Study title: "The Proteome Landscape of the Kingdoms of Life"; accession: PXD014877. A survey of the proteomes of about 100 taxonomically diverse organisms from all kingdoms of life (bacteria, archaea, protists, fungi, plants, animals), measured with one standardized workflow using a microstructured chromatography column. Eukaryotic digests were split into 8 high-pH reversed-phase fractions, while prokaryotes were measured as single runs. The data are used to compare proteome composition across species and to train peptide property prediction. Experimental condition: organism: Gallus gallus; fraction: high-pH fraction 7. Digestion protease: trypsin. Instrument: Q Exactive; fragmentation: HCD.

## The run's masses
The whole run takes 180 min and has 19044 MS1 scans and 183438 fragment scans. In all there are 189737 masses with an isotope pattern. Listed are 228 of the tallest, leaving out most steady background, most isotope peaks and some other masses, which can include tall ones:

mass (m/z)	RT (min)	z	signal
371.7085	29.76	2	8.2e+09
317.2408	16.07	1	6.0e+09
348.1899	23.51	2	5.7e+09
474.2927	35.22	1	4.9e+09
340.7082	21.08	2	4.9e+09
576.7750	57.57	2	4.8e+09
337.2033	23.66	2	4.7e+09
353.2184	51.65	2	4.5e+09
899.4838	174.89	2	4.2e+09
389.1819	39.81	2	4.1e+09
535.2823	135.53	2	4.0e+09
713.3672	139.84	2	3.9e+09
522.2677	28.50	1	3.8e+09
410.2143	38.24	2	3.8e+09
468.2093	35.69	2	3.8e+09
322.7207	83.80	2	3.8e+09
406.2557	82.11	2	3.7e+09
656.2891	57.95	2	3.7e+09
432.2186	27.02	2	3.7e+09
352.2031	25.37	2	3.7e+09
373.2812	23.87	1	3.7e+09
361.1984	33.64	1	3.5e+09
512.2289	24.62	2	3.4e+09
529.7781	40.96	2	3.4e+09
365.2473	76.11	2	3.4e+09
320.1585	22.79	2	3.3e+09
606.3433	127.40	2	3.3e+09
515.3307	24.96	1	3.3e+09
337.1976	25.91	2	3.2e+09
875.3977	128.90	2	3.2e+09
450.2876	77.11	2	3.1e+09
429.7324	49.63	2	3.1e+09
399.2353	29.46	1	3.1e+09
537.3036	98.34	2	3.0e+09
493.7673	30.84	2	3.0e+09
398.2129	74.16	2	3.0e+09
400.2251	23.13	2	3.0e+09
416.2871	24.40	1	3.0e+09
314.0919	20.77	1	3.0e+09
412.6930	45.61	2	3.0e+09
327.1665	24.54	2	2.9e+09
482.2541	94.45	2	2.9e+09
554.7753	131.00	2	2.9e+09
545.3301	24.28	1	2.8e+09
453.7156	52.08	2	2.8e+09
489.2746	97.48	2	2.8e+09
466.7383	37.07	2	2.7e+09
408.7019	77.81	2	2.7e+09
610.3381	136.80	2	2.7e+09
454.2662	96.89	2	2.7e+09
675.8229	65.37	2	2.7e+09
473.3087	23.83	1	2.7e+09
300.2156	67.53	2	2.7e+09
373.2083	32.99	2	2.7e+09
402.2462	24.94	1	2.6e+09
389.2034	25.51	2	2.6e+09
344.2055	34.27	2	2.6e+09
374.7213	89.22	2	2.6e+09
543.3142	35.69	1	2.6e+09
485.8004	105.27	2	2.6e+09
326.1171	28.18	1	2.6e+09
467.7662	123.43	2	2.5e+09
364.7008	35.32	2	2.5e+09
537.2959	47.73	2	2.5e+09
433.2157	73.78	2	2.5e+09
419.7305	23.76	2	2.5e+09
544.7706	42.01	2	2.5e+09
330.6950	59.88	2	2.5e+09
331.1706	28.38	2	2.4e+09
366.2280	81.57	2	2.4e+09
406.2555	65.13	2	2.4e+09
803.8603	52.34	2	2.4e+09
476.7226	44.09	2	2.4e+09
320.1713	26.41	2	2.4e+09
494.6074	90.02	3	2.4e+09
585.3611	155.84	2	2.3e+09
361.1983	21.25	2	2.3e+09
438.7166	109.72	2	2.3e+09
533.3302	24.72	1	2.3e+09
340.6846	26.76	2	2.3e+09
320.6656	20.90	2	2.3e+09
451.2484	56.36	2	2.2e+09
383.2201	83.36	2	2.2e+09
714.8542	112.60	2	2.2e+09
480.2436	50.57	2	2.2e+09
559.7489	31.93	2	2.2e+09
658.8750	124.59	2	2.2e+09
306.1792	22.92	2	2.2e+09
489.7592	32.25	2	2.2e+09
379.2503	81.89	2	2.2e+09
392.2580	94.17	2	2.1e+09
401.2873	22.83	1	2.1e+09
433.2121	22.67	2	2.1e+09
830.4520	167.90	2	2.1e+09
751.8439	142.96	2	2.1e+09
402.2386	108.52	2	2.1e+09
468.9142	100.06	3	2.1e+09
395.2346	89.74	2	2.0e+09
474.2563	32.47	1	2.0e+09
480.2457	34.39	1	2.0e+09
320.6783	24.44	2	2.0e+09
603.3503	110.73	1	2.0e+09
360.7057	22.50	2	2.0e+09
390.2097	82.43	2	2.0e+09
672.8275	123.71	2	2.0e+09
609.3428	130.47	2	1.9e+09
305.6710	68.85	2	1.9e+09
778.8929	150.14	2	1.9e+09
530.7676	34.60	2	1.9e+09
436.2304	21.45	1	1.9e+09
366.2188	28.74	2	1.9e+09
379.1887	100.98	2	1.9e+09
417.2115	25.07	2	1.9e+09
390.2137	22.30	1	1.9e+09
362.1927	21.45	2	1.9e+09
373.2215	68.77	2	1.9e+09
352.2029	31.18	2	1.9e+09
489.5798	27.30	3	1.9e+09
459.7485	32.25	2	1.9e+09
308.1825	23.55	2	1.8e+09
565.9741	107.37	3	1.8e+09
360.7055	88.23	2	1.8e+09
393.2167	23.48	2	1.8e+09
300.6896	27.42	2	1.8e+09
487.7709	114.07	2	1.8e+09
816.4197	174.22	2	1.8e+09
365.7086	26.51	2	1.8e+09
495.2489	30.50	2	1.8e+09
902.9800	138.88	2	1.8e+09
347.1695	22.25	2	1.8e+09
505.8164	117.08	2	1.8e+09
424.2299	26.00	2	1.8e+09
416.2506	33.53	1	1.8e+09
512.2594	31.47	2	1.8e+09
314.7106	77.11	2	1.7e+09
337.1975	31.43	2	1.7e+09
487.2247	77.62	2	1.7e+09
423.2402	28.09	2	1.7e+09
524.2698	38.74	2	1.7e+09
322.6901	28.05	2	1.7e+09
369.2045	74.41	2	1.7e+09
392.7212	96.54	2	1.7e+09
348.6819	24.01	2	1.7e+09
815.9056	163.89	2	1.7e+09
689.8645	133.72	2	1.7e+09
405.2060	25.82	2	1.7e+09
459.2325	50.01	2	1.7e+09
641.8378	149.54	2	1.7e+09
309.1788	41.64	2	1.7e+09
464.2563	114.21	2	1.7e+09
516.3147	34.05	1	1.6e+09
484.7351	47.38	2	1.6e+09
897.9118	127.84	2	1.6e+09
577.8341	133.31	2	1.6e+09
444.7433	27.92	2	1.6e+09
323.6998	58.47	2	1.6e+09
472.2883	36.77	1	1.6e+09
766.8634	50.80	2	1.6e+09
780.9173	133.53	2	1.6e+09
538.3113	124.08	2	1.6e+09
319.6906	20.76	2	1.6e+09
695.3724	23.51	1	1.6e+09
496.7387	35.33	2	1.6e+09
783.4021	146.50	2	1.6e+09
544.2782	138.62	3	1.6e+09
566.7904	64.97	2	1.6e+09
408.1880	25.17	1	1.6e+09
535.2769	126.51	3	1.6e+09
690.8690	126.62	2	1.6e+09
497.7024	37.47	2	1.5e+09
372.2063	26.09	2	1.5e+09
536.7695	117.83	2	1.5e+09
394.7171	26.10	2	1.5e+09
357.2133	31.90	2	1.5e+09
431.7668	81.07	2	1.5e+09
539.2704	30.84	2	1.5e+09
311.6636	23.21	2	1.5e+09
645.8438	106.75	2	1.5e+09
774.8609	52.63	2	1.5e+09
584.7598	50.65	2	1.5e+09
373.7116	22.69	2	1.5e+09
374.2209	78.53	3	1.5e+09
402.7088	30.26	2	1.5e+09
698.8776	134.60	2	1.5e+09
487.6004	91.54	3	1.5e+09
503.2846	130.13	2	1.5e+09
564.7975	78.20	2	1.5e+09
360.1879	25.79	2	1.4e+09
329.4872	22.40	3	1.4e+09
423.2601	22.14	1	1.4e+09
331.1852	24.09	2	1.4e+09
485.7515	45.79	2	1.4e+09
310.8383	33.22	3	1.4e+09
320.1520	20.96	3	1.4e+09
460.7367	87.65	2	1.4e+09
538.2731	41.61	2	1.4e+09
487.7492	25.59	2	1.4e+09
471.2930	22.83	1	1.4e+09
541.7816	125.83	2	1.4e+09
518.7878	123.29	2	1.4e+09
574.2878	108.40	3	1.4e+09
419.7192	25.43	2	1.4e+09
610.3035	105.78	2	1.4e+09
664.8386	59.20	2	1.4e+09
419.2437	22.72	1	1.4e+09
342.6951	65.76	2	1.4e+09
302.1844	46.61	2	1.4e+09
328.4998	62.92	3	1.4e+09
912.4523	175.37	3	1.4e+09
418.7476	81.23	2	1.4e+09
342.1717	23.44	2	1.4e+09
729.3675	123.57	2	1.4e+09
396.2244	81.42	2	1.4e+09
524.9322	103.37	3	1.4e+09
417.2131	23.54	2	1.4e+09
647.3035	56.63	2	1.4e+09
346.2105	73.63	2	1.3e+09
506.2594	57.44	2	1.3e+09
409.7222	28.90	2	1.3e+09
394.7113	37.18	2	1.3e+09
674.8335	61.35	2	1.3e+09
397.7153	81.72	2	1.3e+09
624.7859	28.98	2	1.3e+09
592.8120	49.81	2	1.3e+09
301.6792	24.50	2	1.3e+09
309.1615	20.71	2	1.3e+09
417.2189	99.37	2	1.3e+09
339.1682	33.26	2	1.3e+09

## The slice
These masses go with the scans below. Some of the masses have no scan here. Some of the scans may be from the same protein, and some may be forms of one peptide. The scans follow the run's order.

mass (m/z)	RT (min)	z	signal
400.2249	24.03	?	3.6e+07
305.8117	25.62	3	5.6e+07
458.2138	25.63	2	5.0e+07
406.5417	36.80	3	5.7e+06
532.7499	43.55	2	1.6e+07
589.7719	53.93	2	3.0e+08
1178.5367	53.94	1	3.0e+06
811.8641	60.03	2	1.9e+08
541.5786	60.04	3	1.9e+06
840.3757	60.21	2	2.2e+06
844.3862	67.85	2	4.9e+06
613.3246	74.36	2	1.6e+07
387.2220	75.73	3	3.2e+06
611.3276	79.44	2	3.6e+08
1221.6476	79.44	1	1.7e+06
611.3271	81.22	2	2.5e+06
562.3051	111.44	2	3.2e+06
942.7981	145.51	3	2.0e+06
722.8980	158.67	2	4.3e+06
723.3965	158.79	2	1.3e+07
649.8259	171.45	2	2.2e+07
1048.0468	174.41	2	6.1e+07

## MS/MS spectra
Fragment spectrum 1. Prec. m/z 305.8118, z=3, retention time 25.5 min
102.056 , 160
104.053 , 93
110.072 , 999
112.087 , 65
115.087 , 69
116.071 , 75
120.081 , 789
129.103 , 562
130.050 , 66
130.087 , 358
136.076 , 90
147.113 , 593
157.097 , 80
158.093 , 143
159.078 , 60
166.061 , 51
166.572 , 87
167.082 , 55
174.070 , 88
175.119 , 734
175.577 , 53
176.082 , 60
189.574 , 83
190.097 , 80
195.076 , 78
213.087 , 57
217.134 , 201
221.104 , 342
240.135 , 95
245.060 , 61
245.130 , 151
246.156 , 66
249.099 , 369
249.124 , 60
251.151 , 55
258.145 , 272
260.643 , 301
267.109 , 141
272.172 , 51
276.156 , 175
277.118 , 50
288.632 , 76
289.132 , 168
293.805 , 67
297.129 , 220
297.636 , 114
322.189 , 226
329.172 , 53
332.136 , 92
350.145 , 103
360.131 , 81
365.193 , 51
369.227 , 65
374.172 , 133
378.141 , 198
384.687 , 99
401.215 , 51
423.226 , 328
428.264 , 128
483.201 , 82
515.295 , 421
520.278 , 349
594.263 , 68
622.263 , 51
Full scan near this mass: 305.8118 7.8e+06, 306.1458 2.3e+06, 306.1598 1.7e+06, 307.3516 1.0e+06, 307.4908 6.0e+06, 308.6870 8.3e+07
Likeliest peptide: EEHPFEK - 0.99
Assignments: 102.056 is a1 | 110.072 is Imm-H | 120.081 is Imm-F | 129.103 is y1-18 | 130.087 is y1-17 | 147.113 is y1 | 189.574 is b3-18^2+ | 217.134 is internal PF-28 | 245.130 is internal PF | 249.099 is internal EH-18 | 249.124 is internal FE-28 | 258.145 is y2-18 | 260.643 is y4^2+ | 267.109 is internal EH | 276.156 is y2 | 277.118 is internal FE | 329.172 is y5^2+ | 374.172 is internal PFE | 378.141 is b3-18 | 384.687 is y6-18^2+ | 423.226 is y3 | 520.278 is y4 | 622.263 is b5-18

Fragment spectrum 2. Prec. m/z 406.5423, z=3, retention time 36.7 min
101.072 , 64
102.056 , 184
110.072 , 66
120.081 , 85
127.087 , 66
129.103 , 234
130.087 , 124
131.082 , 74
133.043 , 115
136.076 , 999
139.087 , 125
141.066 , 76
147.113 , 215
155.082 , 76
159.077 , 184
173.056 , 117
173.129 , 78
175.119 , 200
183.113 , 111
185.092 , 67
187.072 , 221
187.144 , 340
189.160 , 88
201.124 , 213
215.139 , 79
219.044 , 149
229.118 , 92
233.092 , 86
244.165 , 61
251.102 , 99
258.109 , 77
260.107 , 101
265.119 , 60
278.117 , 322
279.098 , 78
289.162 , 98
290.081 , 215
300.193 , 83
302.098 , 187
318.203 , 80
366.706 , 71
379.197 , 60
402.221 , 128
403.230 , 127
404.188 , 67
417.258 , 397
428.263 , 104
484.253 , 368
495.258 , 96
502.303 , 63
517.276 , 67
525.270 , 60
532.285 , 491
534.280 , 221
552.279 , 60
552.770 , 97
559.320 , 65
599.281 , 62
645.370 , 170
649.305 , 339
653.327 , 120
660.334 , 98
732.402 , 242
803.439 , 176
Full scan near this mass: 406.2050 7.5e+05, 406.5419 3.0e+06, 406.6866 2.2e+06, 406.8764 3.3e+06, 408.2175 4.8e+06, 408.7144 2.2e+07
Likeliest peptide: LDGEASIN[Deamidated]NRK - 0.85; alternatively IDGEASIN[Deamidated]NRK - 0.10
Assignments for the first candidate: 102.056 is Imm-E | 129.103 is y1-18 | 130.087 is y1-17 | 147.113 is y1 | 201.124 is a2 | 229.118 is b2 | 258.109 is internal GEA | 302.098 is internal DGE | 366.706 is y6^2+ | 402.221 is y7^2+ | 417.258 is y3 | 495.258 is y9^2+ | 532.285 is y4 | 552.770 is y10^2+ | 645.370 is y5 | 732.402 is y6 | 803.439 is y7

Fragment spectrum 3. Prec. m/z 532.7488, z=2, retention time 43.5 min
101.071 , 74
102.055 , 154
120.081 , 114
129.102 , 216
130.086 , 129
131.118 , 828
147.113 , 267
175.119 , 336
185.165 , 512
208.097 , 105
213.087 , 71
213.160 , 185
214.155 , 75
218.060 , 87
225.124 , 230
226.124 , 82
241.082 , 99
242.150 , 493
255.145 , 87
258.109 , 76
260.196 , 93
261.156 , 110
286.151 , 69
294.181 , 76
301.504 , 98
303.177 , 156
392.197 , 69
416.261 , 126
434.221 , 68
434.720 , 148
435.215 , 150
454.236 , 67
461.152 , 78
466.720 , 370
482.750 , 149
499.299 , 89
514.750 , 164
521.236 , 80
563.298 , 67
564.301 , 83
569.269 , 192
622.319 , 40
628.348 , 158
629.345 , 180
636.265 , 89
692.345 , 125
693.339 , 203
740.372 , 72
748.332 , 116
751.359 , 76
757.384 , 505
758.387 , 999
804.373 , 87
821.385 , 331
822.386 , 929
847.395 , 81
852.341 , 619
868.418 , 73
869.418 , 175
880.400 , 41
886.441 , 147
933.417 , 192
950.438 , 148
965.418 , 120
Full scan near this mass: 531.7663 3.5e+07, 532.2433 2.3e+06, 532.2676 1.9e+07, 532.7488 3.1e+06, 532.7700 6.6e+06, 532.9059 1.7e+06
Likeliest peptide: VLSEDEMNK - 0.99
Assignments: 102.055 is Imm-E | 129.102 is y1-18 | 130.086 is y1-17 | 147.113 is y1 | 185.165 is a2 | 213.160 is b2 | 261.156 is y2 | 392.197 is y3 | 521.236 is y4 | 636.265 is y5 | 852.341 is y7 | 965.418 is y8
Apparently also in the isolation window: RPAEDM[Oxidation]EEEQAFK [z=3] - 294.181 is y2 | 569.269 is b5 | 622.319 is y5 | 751.359 is y6 | 880.400 is y7

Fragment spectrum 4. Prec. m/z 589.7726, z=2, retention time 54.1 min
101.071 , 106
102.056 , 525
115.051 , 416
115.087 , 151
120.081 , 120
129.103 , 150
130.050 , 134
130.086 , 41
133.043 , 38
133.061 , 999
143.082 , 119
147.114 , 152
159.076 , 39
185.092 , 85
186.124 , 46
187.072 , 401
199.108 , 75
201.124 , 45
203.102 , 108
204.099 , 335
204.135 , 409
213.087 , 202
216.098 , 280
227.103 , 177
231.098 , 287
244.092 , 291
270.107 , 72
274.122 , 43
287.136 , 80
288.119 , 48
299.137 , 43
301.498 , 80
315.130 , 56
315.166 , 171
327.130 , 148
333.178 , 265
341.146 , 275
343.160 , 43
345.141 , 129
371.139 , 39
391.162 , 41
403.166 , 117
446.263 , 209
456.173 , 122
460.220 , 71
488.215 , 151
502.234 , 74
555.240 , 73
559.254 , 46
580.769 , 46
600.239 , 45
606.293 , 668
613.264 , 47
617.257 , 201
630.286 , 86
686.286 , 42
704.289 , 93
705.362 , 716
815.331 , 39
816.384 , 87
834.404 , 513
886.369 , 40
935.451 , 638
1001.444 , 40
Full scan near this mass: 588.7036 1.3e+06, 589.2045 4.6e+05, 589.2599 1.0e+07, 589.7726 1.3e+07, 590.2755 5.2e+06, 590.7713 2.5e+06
Likeliest peptide: GGETEVC[Carbamidomethyl]LEGK - 0.99
Assignments: 102.056 is Imm-E | 115.051 is b2 | 129.103 is y1-18 | 130.086 is y1-17 | 133.043 is Imm-C(cam) | 147.114 is y1 | 159.076 is internal GE-28 | 186.124 is y2-18 | 187.072 is internal GE | 203.102 is internal ET-28 | 204.135 is y2 | 213.087 is internal ET-18 | 216.098 is a3 | 231.098 is internal ET | 244.092 is b3 | 270.107 is internal GET-18 | 274.122 is internal C[Carbamidomethyl]L | 288.119 is internal GET | 315.166 is y3-18 | 327.130 is b4-18 | 333.178 is y3 | 345.141 is b4 | 403.166 is internal C[Carbamidomethyl]LE | 446.263 is y4 | 456.173 is b5-18 | 502.234 is internal EVC[Carbamidomethyl]L | 555.240 is b6-18 | 580.769 is parent-18^2+ | 606.293 is y5 | 705.362 is y6 | 834.404 is y7 | 935.451 is y8

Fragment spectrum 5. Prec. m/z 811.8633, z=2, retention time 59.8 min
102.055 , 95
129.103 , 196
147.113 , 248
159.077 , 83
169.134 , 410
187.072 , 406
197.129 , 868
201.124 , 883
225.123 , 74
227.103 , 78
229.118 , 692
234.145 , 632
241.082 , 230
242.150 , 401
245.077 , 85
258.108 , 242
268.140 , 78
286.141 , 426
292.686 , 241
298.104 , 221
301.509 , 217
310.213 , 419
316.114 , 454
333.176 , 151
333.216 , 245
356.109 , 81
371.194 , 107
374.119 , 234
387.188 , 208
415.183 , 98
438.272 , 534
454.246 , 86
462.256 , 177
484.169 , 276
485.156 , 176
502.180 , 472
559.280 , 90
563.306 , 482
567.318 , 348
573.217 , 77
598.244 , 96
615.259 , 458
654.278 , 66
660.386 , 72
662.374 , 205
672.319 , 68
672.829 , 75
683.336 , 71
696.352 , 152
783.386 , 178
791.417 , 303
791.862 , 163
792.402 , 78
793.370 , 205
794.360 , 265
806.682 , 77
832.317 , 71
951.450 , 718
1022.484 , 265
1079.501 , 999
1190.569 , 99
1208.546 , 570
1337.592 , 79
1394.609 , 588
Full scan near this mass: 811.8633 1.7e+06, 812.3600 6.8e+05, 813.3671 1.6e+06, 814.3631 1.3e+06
Likeliest peptide: VEGEEGAC[Carbamidomethyl]EVTEVSK - 0.99
Assignments: 102.055 is Imm-E | 129.103 is y1-18 | 147.113 is y1 | 159.077 is internal EG-28 | 187.072 is internal EG | 201.124 is a2 | 229.118 is b2 | 234.145 is y2 | 258.108 is internal EGA | 286.141 is b3 | 298.104 is internal EGE-18 | 316.114 is internal EGE | 333.216 is y3 | 387.188 is a4 | 415.183 is b4 | 462.256 is y4 | 563.306 is y5 | 654.278 is b7-18 | 662.374 is y6 | 791.417 is y7 | 832.317 is b8 | 951.450 is y8 | 1022.484 is y9 | 1079.501 is y10 | 1208.546 is y11 | 1337.592 is y12 | 1394.609 is y13

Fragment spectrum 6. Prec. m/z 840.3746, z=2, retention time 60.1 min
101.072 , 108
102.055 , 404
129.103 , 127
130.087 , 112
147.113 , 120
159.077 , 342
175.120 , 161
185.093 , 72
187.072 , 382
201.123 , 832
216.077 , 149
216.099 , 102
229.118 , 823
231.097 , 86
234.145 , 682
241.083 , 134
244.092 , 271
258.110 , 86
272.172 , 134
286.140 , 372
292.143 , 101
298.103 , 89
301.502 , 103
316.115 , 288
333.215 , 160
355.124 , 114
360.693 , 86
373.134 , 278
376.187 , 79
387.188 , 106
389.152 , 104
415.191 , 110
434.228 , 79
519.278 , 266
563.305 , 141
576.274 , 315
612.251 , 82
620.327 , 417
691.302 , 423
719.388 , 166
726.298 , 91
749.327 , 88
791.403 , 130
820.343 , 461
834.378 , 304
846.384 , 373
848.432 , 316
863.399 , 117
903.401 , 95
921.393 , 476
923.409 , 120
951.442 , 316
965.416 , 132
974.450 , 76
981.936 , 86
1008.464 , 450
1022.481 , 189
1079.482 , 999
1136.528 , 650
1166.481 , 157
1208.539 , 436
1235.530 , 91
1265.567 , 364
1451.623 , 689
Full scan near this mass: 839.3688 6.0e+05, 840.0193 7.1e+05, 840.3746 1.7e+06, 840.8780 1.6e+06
Compared with scan 5, this peptide measures about 57.02 Da heavier. The peaks in common include that scan's b2, b3, b4, y1, y2 and y3. Shifted by that mass: scan 5's y4 to 519.278, y5 to 620.327, y6 to 719.388, y7 to 848.432, y8 to 1008.464.
Likeliest peptide: VEGEEGAC[Carbamidomethyl]EVTE[Carbamidomethyl]VSK - 0.90
Assignments: 102.055 is Imm-E | 129.103 is y1-18 | 130.087 is y1-17 | 147.113 is y1 | 159.077 is internal EG-28 | 187.072 is internal EG | 201.123 is a2 | 229.118 is b2 | 234.145 is y2 | 258.110 is internal EGA | 286.140 is b3 | 298.103 is internal EGE-18 | 316.115 is internal EGE | 333.215 is y3 | 373.134 is internal GEEG | 387.188 is a4 | 415.191 is b4 | 519.278 is y4 | 620.327 is y5 | 719.388 is y6 | 848.432 is y7 | 1008.464 is y8 | 1136.528 is y10 | 1265.567 is y11 | 1451.623 is y13

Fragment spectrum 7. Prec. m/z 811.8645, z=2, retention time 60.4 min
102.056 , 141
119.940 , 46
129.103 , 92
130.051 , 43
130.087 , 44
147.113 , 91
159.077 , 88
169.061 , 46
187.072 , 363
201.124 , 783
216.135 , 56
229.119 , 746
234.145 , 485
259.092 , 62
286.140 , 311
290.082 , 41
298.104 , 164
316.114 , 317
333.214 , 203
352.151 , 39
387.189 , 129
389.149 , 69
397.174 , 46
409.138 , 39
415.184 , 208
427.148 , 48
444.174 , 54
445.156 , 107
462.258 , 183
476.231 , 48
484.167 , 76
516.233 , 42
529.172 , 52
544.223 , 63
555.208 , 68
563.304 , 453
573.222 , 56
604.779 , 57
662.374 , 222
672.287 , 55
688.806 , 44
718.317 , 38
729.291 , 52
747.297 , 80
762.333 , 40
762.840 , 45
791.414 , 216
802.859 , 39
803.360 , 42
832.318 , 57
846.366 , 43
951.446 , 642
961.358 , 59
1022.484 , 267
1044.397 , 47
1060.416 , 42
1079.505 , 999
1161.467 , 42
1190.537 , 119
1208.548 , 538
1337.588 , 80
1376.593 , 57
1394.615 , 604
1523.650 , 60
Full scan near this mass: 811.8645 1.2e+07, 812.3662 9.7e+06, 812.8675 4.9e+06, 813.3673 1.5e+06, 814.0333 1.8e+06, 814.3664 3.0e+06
Same precursor as scan 5. The peaks in common include that scan's y6, y7, y8, y9, y10, y11, y12 and y13.
Likeliest peptide: VEGEEGAC[Carbamidomethyl]EVTEVSK - 0.99
Assignments: 102.056 is Imm-E | 129.103 is y1-18 | 130.087 is y1-17 | 147.113 is y1 | 159.077 is internal EG-28 | 169.061 is internal EG-18 | 187.072 is internal EG | 201.124 is a2 | 216.135 is y2-18 | 229.119 is b2 | 234.145 is y2 | 259.092 is internal EE | 286.140 is b3 | 290.082 is internal C[Carbamidomethyl]E | 298.104 is internal EGE-18 | 316.114 is internal EGE | 333.214 is y3 | 387.189 is a4 | 389.149 is internal C[Carbamidomethyl]EV | 397.174 is b4-18 | 415.184 is b4 | 445.156 is internal EGEE | 462.258 is y4 | 476.231 is y8^2+ | 516.233 is a5 | 544.223 is b5 | 563.304 is y5 | 604.779 is y11^2+ | 662.374 is y6 | 672.287 is b7 | 688.806 is y13-18^2+ | 762.333 is y14^2+ | 762.840 is y14^2+ 13C | 791.414 is y7 | 802.859 is parent-18^2+ | 803.360 is parent-17^2+ | 832.318 is b8 | 951.446 is y8 | 961.358 is b9 | 1022.484 is y9 | 1079.505 is y10 | 1161.467 is b11 | 1190.537 is y11-18 | 1208.548 is y11 | 1337.588 is y12 | 1376.593 is y13-18 | 1394.615 is y13 | 1523.650 is y14

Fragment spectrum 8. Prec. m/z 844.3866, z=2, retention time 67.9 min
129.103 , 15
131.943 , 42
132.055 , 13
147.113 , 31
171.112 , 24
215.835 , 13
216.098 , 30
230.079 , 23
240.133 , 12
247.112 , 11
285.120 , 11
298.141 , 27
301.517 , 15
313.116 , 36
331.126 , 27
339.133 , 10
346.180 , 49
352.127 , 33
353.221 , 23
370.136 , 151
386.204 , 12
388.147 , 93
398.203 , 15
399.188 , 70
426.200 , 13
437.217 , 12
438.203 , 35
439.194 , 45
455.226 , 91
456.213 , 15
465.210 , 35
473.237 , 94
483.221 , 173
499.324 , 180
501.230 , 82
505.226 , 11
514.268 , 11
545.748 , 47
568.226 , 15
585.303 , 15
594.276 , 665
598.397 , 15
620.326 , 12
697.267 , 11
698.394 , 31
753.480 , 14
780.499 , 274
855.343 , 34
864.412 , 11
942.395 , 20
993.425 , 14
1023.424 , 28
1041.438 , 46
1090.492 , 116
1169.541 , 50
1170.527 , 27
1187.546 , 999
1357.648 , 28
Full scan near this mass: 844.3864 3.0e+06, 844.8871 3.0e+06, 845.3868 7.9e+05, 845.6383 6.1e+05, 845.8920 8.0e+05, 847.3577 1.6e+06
Likeliest peptide: DGGTGLPPEEDESASVK - 0.99
Assignments: 129.103 is y1-18 | 147.113 is y1 | 171.112 is internal GL | 216.098 is internal GGT | 230.079 is b3 | 313.116 is b4-18 | 331.126 is b4 | 370.136 is b5-18 | 388.147 is b5 | 473.237 is a6 | 483.221 is b6-18 | 501.230 is b6 | 545.748 is y10^2+ | 568.226 is internal PPEED | 594.276 is y11^2+ | 620.326 is y6 | 697.267 is internal PPEEDE | 1090.492 is y10 | 1169.541 is y11-18 | 1170.527 is y11-17 | 1187.546 is y11 | 1357.648 is y13

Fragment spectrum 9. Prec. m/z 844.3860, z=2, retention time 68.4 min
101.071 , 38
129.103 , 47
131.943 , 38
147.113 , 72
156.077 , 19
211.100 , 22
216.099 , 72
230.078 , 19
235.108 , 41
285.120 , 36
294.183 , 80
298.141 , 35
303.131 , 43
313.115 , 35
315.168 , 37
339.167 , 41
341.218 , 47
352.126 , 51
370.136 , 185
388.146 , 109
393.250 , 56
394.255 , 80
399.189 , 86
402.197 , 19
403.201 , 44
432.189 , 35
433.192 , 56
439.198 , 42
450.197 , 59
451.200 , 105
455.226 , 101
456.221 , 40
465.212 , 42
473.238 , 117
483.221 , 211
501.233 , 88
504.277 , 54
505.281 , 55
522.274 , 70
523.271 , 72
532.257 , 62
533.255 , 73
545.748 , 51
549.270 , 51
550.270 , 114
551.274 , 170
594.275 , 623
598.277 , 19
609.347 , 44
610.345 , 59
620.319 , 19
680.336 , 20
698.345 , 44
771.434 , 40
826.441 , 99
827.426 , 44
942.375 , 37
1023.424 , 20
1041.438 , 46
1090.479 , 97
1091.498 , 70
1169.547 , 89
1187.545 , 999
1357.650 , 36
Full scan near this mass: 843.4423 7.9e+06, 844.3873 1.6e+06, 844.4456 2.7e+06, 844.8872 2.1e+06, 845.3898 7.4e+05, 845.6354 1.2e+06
Same precursor as scan 8. The peaks in common include scan 8's b6, y1, y6, y10, y10^2+, y11, y11^2+ and y13.
Likeliest peptide: DGGTGLPPEEDESASVK - 0.90
Assignments: 129.103 is y1-18 | 147.113 is y1 | 216.099 is internal GGT | 230.078 is b3 | 313.115 is b4-18 | 370.136 is b5-18 | 388.146 is b5 | 473.238 is a6 | 483.221 is b6-18 | 501.233 is b6 | 545.748 is y10^2+ | 594.275 is y11^2+ | 598.277 is b7 | 620.319 is y6 | 1090.479 is y10 | 1169.547 is y11-18 | 1187.545 is y11 | 1357.650 is y13

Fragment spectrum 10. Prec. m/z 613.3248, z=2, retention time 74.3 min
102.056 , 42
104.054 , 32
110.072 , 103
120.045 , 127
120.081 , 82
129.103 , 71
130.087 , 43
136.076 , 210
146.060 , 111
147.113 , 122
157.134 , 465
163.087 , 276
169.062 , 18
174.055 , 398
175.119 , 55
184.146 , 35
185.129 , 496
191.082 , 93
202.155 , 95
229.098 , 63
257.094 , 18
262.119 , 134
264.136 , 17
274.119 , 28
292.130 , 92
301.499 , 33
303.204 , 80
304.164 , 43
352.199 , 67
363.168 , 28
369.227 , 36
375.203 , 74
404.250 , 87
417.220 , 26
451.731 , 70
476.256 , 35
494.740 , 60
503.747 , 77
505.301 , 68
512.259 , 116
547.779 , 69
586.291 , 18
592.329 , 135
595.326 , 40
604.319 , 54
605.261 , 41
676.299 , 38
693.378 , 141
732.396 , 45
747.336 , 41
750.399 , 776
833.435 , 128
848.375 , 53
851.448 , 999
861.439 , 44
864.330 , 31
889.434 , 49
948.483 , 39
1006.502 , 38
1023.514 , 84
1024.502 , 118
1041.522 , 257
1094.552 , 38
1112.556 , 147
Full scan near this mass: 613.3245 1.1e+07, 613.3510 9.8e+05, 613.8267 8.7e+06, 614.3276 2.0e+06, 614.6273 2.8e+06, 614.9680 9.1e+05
Likeliest peptide: LAW[Trp->Kynurenin]TGTSTTGVK - 0.90
Assignments: 129.103 is y1-18 | 130.087 is y1-17 | 147.113 is y1 | 157.134 is a2 | 185.129 is b2 | 262.119 is internal AW[Trp->Kynurenin] | 264.136 is internal W[Trp->Kynurenin]T-28 | 274.119 is internal W[Trp->Kynurenin]T-18 | 292.130 is internal W[Trp->Kynurenin]T | 303.204 is y3 | 363.168 is internal AW[Trp->Kynurenin]T | 375.203 is b3 | 404.250 is y4 | 417.220 is y9-18^2+ | 505.301 is y5 | 512.259 is y10-18^2+ | 547.779 is y11-18^2+ | 592.329 is y6 | 604.319 is parent-18^2+ | 693.378 is y7 | 732.396 is y8-18 | 750.399 is y8 | 833.435 is y9-18 | 851.448 is y9 | 1023.514 is y10-18 | 1024.502 is y10-17 | 1041.522 is y10 | 1094.552 is y11-18 | 1112.556 is y11

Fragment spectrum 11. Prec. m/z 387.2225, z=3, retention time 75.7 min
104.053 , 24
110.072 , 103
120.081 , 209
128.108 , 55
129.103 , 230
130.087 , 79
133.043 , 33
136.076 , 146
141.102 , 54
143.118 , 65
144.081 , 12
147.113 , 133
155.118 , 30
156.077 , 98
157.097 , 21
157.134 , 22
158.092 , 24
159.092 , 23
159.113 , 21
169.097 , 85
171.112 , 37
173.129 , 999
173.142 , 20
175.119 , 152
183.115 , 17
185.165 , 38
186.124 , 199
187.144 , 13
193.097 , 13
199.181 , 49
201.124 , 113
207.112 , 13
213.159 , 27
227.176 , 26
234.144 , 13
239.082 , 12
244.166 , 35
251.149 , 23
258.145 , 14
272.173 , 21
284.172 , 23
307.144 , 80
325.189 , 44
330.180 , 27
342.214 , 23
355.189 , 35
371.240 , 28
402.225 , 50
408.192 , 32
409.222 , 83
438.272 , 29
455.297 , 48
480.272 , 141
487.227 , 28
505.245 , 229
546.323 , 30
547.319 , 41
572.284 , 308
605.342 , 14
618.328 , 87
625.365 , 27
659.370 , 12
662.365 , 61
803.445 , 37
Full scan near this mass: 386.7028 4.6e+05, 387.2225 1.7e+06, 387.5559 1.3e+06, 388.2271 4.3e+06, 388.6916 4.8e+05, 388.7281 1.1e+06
Likeliest peptide: SIGVK[Carbamidomethyl]IPTC[Carbamidomethyl]K - 0.90
Assignments: 129.103 is y1-18 | 130.087 is y1-17 | 133.043 is Imm-C(cam) | 143.118 is internal IG-28 | 147.113 is y1 | 157.097 is internal GV | 171.112 is internal IG | 173.129 is a2 | 183.115 is b2-18 | 201.124 is b2 | 258.145 is b3 | 307.144 is y2 | 342.214 is internal GVK[Carbamidomethyl] | 402.225 is y6^2+ | 408.192 is y3 | 455.297 is internal IGVK[Carbamidomethyl] | 480.272 is y8^2+ | 505.245 is y4 | 618.328 is y5 | 803.445 is y6

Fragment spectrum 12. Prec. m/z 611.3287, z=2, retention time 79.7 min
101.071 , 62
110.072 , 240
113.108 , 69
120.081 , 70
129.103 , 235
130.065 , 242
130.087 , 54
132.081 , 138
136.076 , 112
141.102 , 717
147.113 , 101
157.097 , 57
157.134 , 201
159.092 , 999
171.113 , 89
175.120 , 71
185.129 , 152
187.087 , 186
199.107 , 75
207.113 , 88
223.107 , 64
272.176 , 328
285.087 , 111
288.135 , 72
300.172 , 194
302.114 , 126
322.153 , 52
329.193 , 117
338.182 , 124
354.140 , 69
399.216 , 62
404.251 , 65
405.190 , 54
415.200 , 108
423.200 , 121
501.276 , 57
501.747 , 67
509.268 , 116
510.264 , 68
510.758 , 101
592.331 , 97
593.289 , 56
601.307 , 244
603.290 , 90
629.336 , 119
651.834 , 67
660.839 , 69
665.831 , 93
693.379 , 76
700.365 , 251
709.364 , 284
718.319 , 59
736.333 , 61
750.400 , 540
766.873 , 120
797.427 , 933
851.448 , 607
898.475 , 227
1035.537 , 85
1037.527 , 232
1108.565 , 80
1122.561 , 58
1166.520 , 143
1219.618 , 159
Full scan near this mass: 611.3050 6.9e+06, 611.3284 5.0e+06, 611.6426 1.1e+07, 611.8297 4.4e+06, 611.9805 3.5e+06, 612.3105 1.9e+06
Relative to scan 10, this peptide measures about 3.99 Da lighter. Shared peaks include that scan's b2, y1, y4, y6, y7, y8 and y9. Shifted by that mass: that scan's y10 to 1037.527, y11 to 1108.565.
Likeliest peptide: LAWTGTSTTGVK - 0.99
Assignments: 129.103 is y1-18 | 130.087 is y1-17 | 147.113 is y1 | 157.134 is a2 | 159.092 is Imm-W | 185.129 is b2 | 404.251 is y4 | 510.264 is y10-18^2+ | 510.758 is y10-17^2+ | 592.331 is y6 | 693.379 is y7 | 750.400 is y8 | 851.448 is y9 | 1037.527 is y10 | 1108.565 is y11
Apparently also in the isolation window: IWDPTPSHTPAGAATPGR [z=3] - 175.120 is y1 | 300.172 is b2 | 329.193 is y3 | 415.200 is b3 | 501.276 is y5 | 629.336 is y7 | 797.427 is y9 | 898.475 is y10 | 1035.537 is y11 | 1122.561 is y12 | 1219.618 is y13

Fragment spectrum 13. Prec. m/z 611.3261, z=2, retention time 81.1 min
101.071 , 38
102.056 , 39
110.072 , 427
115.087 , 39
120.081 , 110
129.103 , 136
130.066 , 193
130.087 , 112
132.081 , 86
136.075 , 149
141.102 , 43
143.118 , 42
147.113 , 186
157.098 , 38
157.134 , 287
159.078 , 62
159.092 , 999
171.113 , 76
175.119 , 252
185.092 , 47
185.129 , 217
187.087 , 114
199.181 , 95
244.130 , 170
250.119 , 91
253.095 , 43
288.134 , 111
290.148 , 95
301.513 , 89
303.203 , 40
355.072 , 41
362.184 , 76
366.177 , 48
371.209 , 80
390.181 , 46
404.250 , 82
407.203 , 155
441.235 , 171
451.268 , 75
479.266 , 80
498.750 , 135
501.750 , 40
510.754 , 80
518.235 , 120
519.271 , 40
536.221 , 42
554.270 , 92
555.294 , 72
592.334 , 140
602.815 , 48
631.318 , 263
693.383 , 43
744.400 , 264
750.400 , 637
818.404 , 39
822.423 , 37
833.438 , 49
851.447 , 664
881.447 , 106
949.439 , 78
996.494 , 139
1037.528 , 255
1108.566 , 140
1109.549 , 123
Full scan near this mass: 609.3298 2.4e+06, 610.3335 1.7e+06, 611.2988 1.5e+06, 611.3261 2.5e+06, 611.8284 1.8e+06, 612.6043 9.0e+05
Same precursor as scan 12. Shared peaks include that scan's y1, y4, y6, y7, y8, y9, y10 and y11.
Likeliest peptide: LAWTGTSTTGVK - 0.99
Assignments: 129.103 is y1-18 | 130.087 is y1-17 | 147.113 is y1 | 157.098 is internal GV | 157.134 is a2 | 159.078 is internal TG | 159.092 is Imm-W | 185.129 is b2 | 288.134 is internal WT | 303.203 is y3 | 371.209 is b3 | 404.250 is y4 | 510.754 is y10-17^2+ | 519.271 is y10^2+ | 592.334 is y6 | 602.815 is parent-17^2+ | 693.383 is y7 | 750.400 is y8 | 818.404 is b8 | 833.438 is y9-18 | 851.447 is y9 | 1037.528 is y10 | 1108.566 is y11

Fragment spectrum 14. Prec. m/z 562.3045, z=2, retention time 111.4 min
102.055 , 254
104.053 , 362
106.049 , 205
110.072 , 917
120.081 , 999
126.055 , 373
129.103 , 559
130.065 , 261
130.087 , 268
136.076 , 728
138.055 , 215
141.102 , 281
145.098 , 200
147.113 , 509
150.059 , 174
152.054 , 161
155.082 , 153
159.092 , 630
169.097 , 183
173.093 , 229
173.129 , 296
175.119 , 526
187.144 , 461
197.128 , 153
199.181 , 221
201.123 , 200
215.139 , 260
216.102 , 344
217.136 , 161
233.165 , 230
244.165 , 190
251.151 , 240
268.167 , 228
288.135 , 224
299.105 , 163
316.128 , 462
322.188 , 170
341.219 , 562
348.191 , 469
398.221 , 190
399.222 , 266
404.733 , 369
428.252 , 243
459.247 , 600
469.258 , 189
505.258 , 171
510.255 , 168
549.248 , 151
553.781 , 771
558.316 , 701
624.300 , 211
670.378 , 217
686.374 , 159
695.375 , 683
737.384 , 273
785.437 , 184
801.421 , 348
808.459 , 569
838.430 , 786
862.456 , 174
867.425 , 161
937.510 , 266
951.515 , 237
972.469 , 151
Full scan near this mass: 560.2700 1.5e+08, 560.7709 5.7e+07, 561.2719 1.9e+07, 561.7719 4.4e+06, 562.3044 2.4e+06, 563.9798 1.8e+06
Likeliest peptide: ATITLNFTDK - 0.99
Assignments: 120.081 is Imm-F | 129.103 is y1-18 | 130.087 is y1-17 | 145.098 is a2 | 147.113 is y1 | 155.082 is b2-18 | 173.093 is b2 | 268.167 is b3-18 | 510.255 is y4 | 624.300 is y5 | 737.384 is y6 | 838.430 is y7 | 951.515 is y8

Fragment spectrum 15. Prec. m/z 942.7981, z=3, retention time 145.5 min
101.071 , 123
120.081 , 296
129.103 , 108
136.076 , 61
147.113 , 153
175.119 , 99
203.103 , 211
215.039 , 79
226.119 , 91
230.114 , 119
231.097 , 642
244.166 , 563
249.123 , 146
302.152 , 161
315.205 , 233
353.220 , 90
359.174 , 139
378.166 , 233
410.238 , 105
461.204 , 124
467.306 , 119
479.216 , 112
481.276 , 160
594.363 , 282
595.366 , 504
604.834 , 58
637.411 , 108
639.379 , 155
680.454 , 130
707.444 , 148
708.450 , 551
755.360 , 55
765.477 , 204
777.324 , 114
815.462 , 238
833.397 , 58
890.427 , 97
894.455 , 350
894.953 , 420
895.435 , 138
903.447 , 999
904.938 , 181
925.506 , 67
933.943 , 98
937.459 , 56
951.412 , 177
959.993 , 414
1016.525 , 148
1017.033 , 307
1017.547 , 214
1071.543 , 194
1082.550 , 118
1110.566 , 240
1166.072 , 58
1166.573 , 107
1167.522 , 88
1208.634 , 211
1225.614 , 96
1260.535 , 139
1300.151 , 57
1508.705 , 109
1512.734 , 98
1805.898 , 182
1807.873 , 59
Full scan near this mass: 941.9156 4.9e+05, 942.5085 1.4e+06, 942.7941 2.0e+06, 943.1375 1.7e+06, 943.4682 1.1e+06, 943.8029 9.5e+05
Likeliest peptide: TEFTQGMILPTVNGEHMETAPQVAPK - 0.99
Assignments: 101.071 is Imm-Q | 120.081 is Imm-F | 129.103 is y1-18 | 147.113 is y1 | 203.103 is a2 | 226.119 is internal PQ | 230.114 is internal TQ | 231.097 is b2 | 244.166 is y2 | 249.123 is internal FT | 302.152 is internal GMI | 315.205 is y3 | 378.166 is b3 | 461.204 is b4-18 | 479.216 is b4 | 639.379 is y6 | 777.324 is b7-18 | 894.455 is y17-18^2+ | 894.953 is y17-18^2+ 13C | 903.447 is y17^2+ | 959.993 is y18^2+ | 1016.525 is y19^2+ | 1017.033 is y19^2+ 13C | 1071.543 is y10 | 1110.566 is y21^2+ | 1166.072 is y22-17^2+ | 1166.573 is y22-17^2+ 13C | 1508.705 is y14 | 1805.898 is y17

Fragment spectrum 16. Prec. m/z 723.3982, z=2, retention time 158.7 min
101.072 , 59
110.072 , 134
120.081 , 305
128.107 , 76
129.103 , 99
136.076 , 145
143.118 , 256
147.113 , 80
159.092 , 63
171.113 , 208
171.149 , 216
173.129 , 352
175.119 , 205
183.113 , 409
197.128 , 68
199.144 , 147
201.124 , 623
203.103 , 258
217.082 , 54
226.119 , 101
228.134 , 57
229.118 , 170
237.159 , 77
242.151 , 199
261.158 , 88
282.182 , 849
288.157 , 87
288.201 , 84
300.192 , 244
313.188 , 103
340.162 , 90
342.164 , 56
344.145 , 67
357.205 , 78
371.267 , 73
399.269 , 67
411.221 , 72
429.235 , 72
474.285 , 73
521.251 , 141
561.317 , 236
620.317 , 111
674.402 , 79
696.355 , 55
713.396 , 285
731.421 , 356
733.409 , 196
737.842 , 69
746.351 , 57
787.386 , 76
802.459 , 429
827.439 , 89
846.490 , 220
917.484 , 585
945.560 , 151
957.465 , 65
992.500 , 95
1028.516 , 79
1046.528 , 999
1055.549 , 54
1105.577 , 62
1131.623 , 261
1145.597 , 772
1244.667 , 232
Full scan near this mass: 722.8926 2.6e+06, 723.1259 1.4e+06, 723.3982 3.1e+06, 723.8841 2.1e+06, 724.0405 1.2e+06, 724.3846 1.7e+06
Likeliest peptide: VTVVEDAGLSWLR at M+1 - 0.99
Assignments: 143.118 is internal GL-28 | 159.092 is Imm-W | 171.113 is internal GL | 171.149 is internal VV-28 | 173.129 is a2 | 175.119 is y1 | 183.113 is b2-18 | 199.144 is internal VV | 201.124 is b2 | 229.118 is internal VE | 242.151 is internal AGL | 282.182 is b3-18 | 288.201 is y2 | 300.192 is b3 | 344.145 is internal VED | 357.205 is y6-18^2+ | 429.235 is internal TVVE | 474.285 is y3 | 561.317 is y4 | 674.402 is y5 | 696.355 is b7-18 | 731.421 is y6 | 802.459 is y7 | 917.484 is y8 | 1028.516 is y9-18 | 1046.528 is y9 | 1145.597 is y10 | 1244.667 is y11

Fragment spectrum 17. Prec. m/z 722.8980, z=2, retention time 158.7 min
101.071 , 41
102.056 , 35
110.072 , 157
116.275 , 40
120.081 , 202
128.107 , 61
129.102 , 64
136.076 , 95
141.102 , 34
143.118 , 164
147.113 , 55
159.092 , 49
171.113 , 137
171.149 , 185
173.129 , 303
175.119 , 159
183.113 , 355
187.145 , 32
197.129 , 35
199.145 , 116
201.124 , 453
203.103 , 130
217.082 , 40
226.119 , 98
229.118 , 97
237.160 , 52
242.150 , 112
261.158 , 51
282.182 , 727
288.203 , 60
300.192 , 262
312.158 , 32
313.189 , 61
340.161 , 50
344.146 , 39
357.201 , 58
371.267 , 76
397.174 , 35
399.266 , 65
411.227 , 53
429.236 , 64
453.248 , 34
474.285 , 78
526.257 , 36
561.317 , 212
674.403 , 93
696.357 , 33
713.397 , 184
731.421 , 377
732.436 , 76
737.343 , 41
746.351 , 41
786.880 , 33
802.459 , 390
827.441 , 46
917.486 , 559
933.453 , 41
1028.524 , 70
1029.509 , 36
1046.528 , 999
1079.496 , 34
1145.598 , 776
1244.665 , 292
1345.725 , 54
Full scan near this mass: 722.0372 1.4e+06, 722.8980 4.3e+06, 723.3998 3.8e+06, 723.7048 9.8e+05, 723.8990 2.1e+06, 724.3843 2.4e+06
Likeliest peptide: VTVVEDAGLSWLR - 0.90
Assignments: 102.056 is Imm-E | 143.118 is internal GL-28 | 159.092 is Imm-W | 171.113 is internal GL | 171.149 is internal VV-28 | 173.129 is a2 | 175.119 is y1 | 183.113 is b2-18 | 199.145 is internal VV | 201.124 is b2 | 229.118 is internal VE | 242.150 is internal AGL | 282.182 is b3-18 | 288.203 is y2 | 300.192 is b3 | 344.146 is internal VED | 429.236 is internal TVVE | 474.285 is y3 | 561.317 is y4 | 674.403 is y5 | 696.357 is b7-18 | 731.421 is y6 | 802.459 is y7 | 917.486 is y8 | 1028.524 is y9-18 | 1029.509 is y9-17 | 1046.528 is y9 | 1145.598 is y10 | 1244.665 is y11 | 1345.725 is y12

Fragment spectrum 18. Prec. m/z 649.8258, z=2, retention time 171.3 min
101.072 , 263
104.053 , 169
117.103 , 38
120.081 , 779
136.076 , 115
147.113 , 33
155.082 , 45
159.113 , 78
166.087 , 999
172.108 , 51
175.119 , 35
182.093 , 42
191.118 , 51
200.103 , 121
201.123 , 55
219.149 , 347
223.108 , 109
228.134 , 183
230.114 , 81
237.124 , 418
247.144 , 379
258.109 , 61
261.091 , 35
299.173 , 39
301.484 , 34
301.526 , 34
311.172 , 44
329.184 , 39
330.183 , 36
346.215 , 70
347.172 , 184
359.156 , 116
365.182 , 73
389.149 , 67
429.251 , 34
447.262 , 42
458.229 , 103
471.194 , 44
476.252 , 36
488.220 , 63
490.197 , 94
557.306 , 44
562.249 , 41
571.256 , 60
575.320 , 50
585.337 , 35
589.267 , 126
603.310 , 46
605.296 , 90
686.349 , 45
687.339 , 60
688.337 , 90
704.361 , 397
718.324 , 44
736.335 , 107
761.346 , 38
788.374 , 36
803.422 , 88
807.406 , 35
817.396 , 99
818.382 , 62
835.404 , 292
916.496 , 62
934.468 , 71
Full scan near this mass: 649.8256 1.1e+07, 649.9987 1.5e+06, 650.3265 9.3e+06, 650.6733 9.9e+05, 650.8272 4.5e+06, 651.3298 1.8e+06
Likeliest peptide: VFVTQEMVQAF - 0.99
Assignments: 101.072 is Imm-Q | 104.053 is Imm-M | 120.081 is Imm-F | 166.087 is y1 | 172.108 is internal QA-28 | 200.103 is internal QA | 201.123 is internal VT | 219.149 is a2 | 228.134 is internal VQ | 230.114 is internal TQ | 237.124 is y2 | 247.144 is b2 | 258.109 is internal QE | 261.091 is internal EM | 299.173 is internal VQA | 311.172 is internal VTQ-18 | 329.184 is internal VTQ | 346.215 is b3 | 347.172 is y3-18 | 359.156 is internal TQE | 365.182 is y3 | 389.149 is internal QEM | 429.251 is b4-18 | 447.262 is b4 | 476.252 is internal FVTQ | 488.220 is internal QEMV | 490.197 is internal TQEM | 557.306 is b5-18 | 575.320 is b5 | 686.349 is b6-18 | 687.339 is b6-17 | 704.361 is b6 | 807.406 is a7 | 817.396 is b7-18 | 818.382 is b7-17 | 835.404 is b7 | 934.468 is b8

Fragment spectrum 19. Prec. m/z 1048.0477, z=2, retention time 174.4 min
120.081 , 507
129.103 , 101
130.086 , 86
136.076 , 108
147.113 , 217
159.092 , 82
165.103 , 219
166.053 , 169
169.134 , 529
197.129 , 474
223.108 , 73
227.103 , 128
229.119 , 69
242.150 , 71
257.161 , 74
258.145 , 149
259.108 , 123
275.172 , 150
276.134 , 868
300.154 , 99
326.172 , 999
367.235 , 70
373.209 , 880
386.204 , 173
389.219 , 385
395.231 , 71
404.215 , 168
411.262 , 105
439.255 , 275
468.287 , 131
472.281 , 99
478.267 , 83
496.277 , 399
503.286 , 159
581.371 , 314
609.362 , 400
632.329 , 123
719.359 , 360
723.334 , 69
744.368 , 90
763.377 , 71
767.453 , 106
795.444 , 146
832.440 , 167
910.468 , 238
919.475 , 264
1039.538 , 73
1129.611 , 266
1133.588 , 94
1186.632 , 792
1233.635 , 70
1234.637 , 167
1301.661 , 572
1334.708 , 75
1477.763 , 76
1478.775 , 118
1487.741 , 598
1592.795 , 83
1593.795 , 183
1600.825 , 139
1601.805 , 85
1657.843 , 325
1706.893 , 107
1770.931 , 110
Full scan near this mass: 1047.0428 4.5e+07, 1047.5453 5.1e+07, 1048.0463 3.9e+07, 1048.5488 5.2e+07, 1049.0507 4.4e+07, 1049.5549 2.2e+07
Likeliest peptide: FQLLDGSVTGEFVDLVPEK at M+2 - 0.90
Assignments: 120.081 is Imm-F | 129.103 is y1-18 | 130.086 is y1-17 | 147.113 is y1 | 258.145 is y2-18 | 259.108 is b2-17 | 276.134 is b2 | 326.172 is internal VPE | 373.209 is y3 | 389.219 is b3 | 439.255 is internal LVPE | 472.281 is y4 | 1233.635 is y11 | 1234.637 is y11 13C

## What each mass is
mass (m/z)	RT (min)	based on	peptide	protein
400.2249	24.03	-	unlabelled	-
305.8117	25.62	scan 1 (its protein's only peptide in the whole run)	EEHPFEK	GABARAP (rests on one peptide)
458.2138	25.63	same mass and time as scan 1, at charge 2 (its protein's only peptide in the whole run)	EEHPFEK	GABARAP (rests on one peptide)
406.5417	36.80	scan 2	LDGEASIN[Deamidated]NRK	AHSA1
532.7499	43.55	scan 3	VLSEDEMNK	CWF19L2
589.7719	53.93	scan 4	GGETEVC[Carbamidomethyl]LEGK	AHSA1
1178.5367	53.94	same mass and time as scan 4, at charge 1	GGETEVC[Carbamidomethyl]LEGK	AHSA1
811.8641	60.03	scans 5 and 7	VEGEEGAC[Carbamidomethyl]EVTEVSK	AHSA1
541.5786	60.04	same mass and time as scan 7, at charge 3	VEGEEGAC[Carbamidomethyl]EVTEVSK	AHSA1
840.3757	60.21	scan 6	VEGEEGAC[Carbamidomethyl]EVTE[Carbamidomethyl]VSK	AHSA1
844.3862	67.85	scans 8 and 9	DGGTGLPPEEDESASVK	CWF19L2
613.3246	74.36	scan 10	LAW[Trp->Kynurenin]TGTSTTGVK	AHSA1
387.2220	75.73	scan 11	SIGVK[Carbamidomethyl]IPTC[Carbamidomethyl]K	AHSA1
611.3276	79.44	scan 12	LAWTGTSTTGVK	AHSA1
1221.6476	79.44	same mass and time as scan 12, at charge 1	LAWTGTSTTGVK	AHSA1
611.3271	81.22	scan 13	LAWTGTSTTGVK	AHSA1
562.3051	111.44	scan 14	ATITLNFTDK	AHSA1
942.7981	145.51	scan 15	TEFTQGMILPTVNGEHMETAPQVAPK	AHSA1
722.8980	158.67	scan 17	VTVVEDAGLSWLR	CWF19L2
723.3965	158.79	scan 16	VTVVEDAGLSWLR at M+1	CWF19L2
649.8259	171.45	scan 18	VFVTQEMVQAF	AHSA1
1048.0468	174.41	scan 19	FQLLDGSVTGEFVDLVPEK at M+2	AHSA1

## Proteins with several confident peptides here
- Scans 2, 4, 5, 6, 7, 10, 11, 12, 13, 14, 15, 18 and 19: 9 peptides of Activator of 90 kDa heat shock protein ATPase homolog 1 (AHSA1, E1C123). These scans cover residues 49-74, 87-98, 157-182, 201-210, 227-237, 252-270 and 287-307 of its 340 residues.
- Scans 3, 8, 9, 16 and 17: 3 peptides of CWF19-like protein 2 (CWF19L2, A0A8V0XJ94). These scans cover residues 208-224, 226-238 and 507-515 of its 916 residues.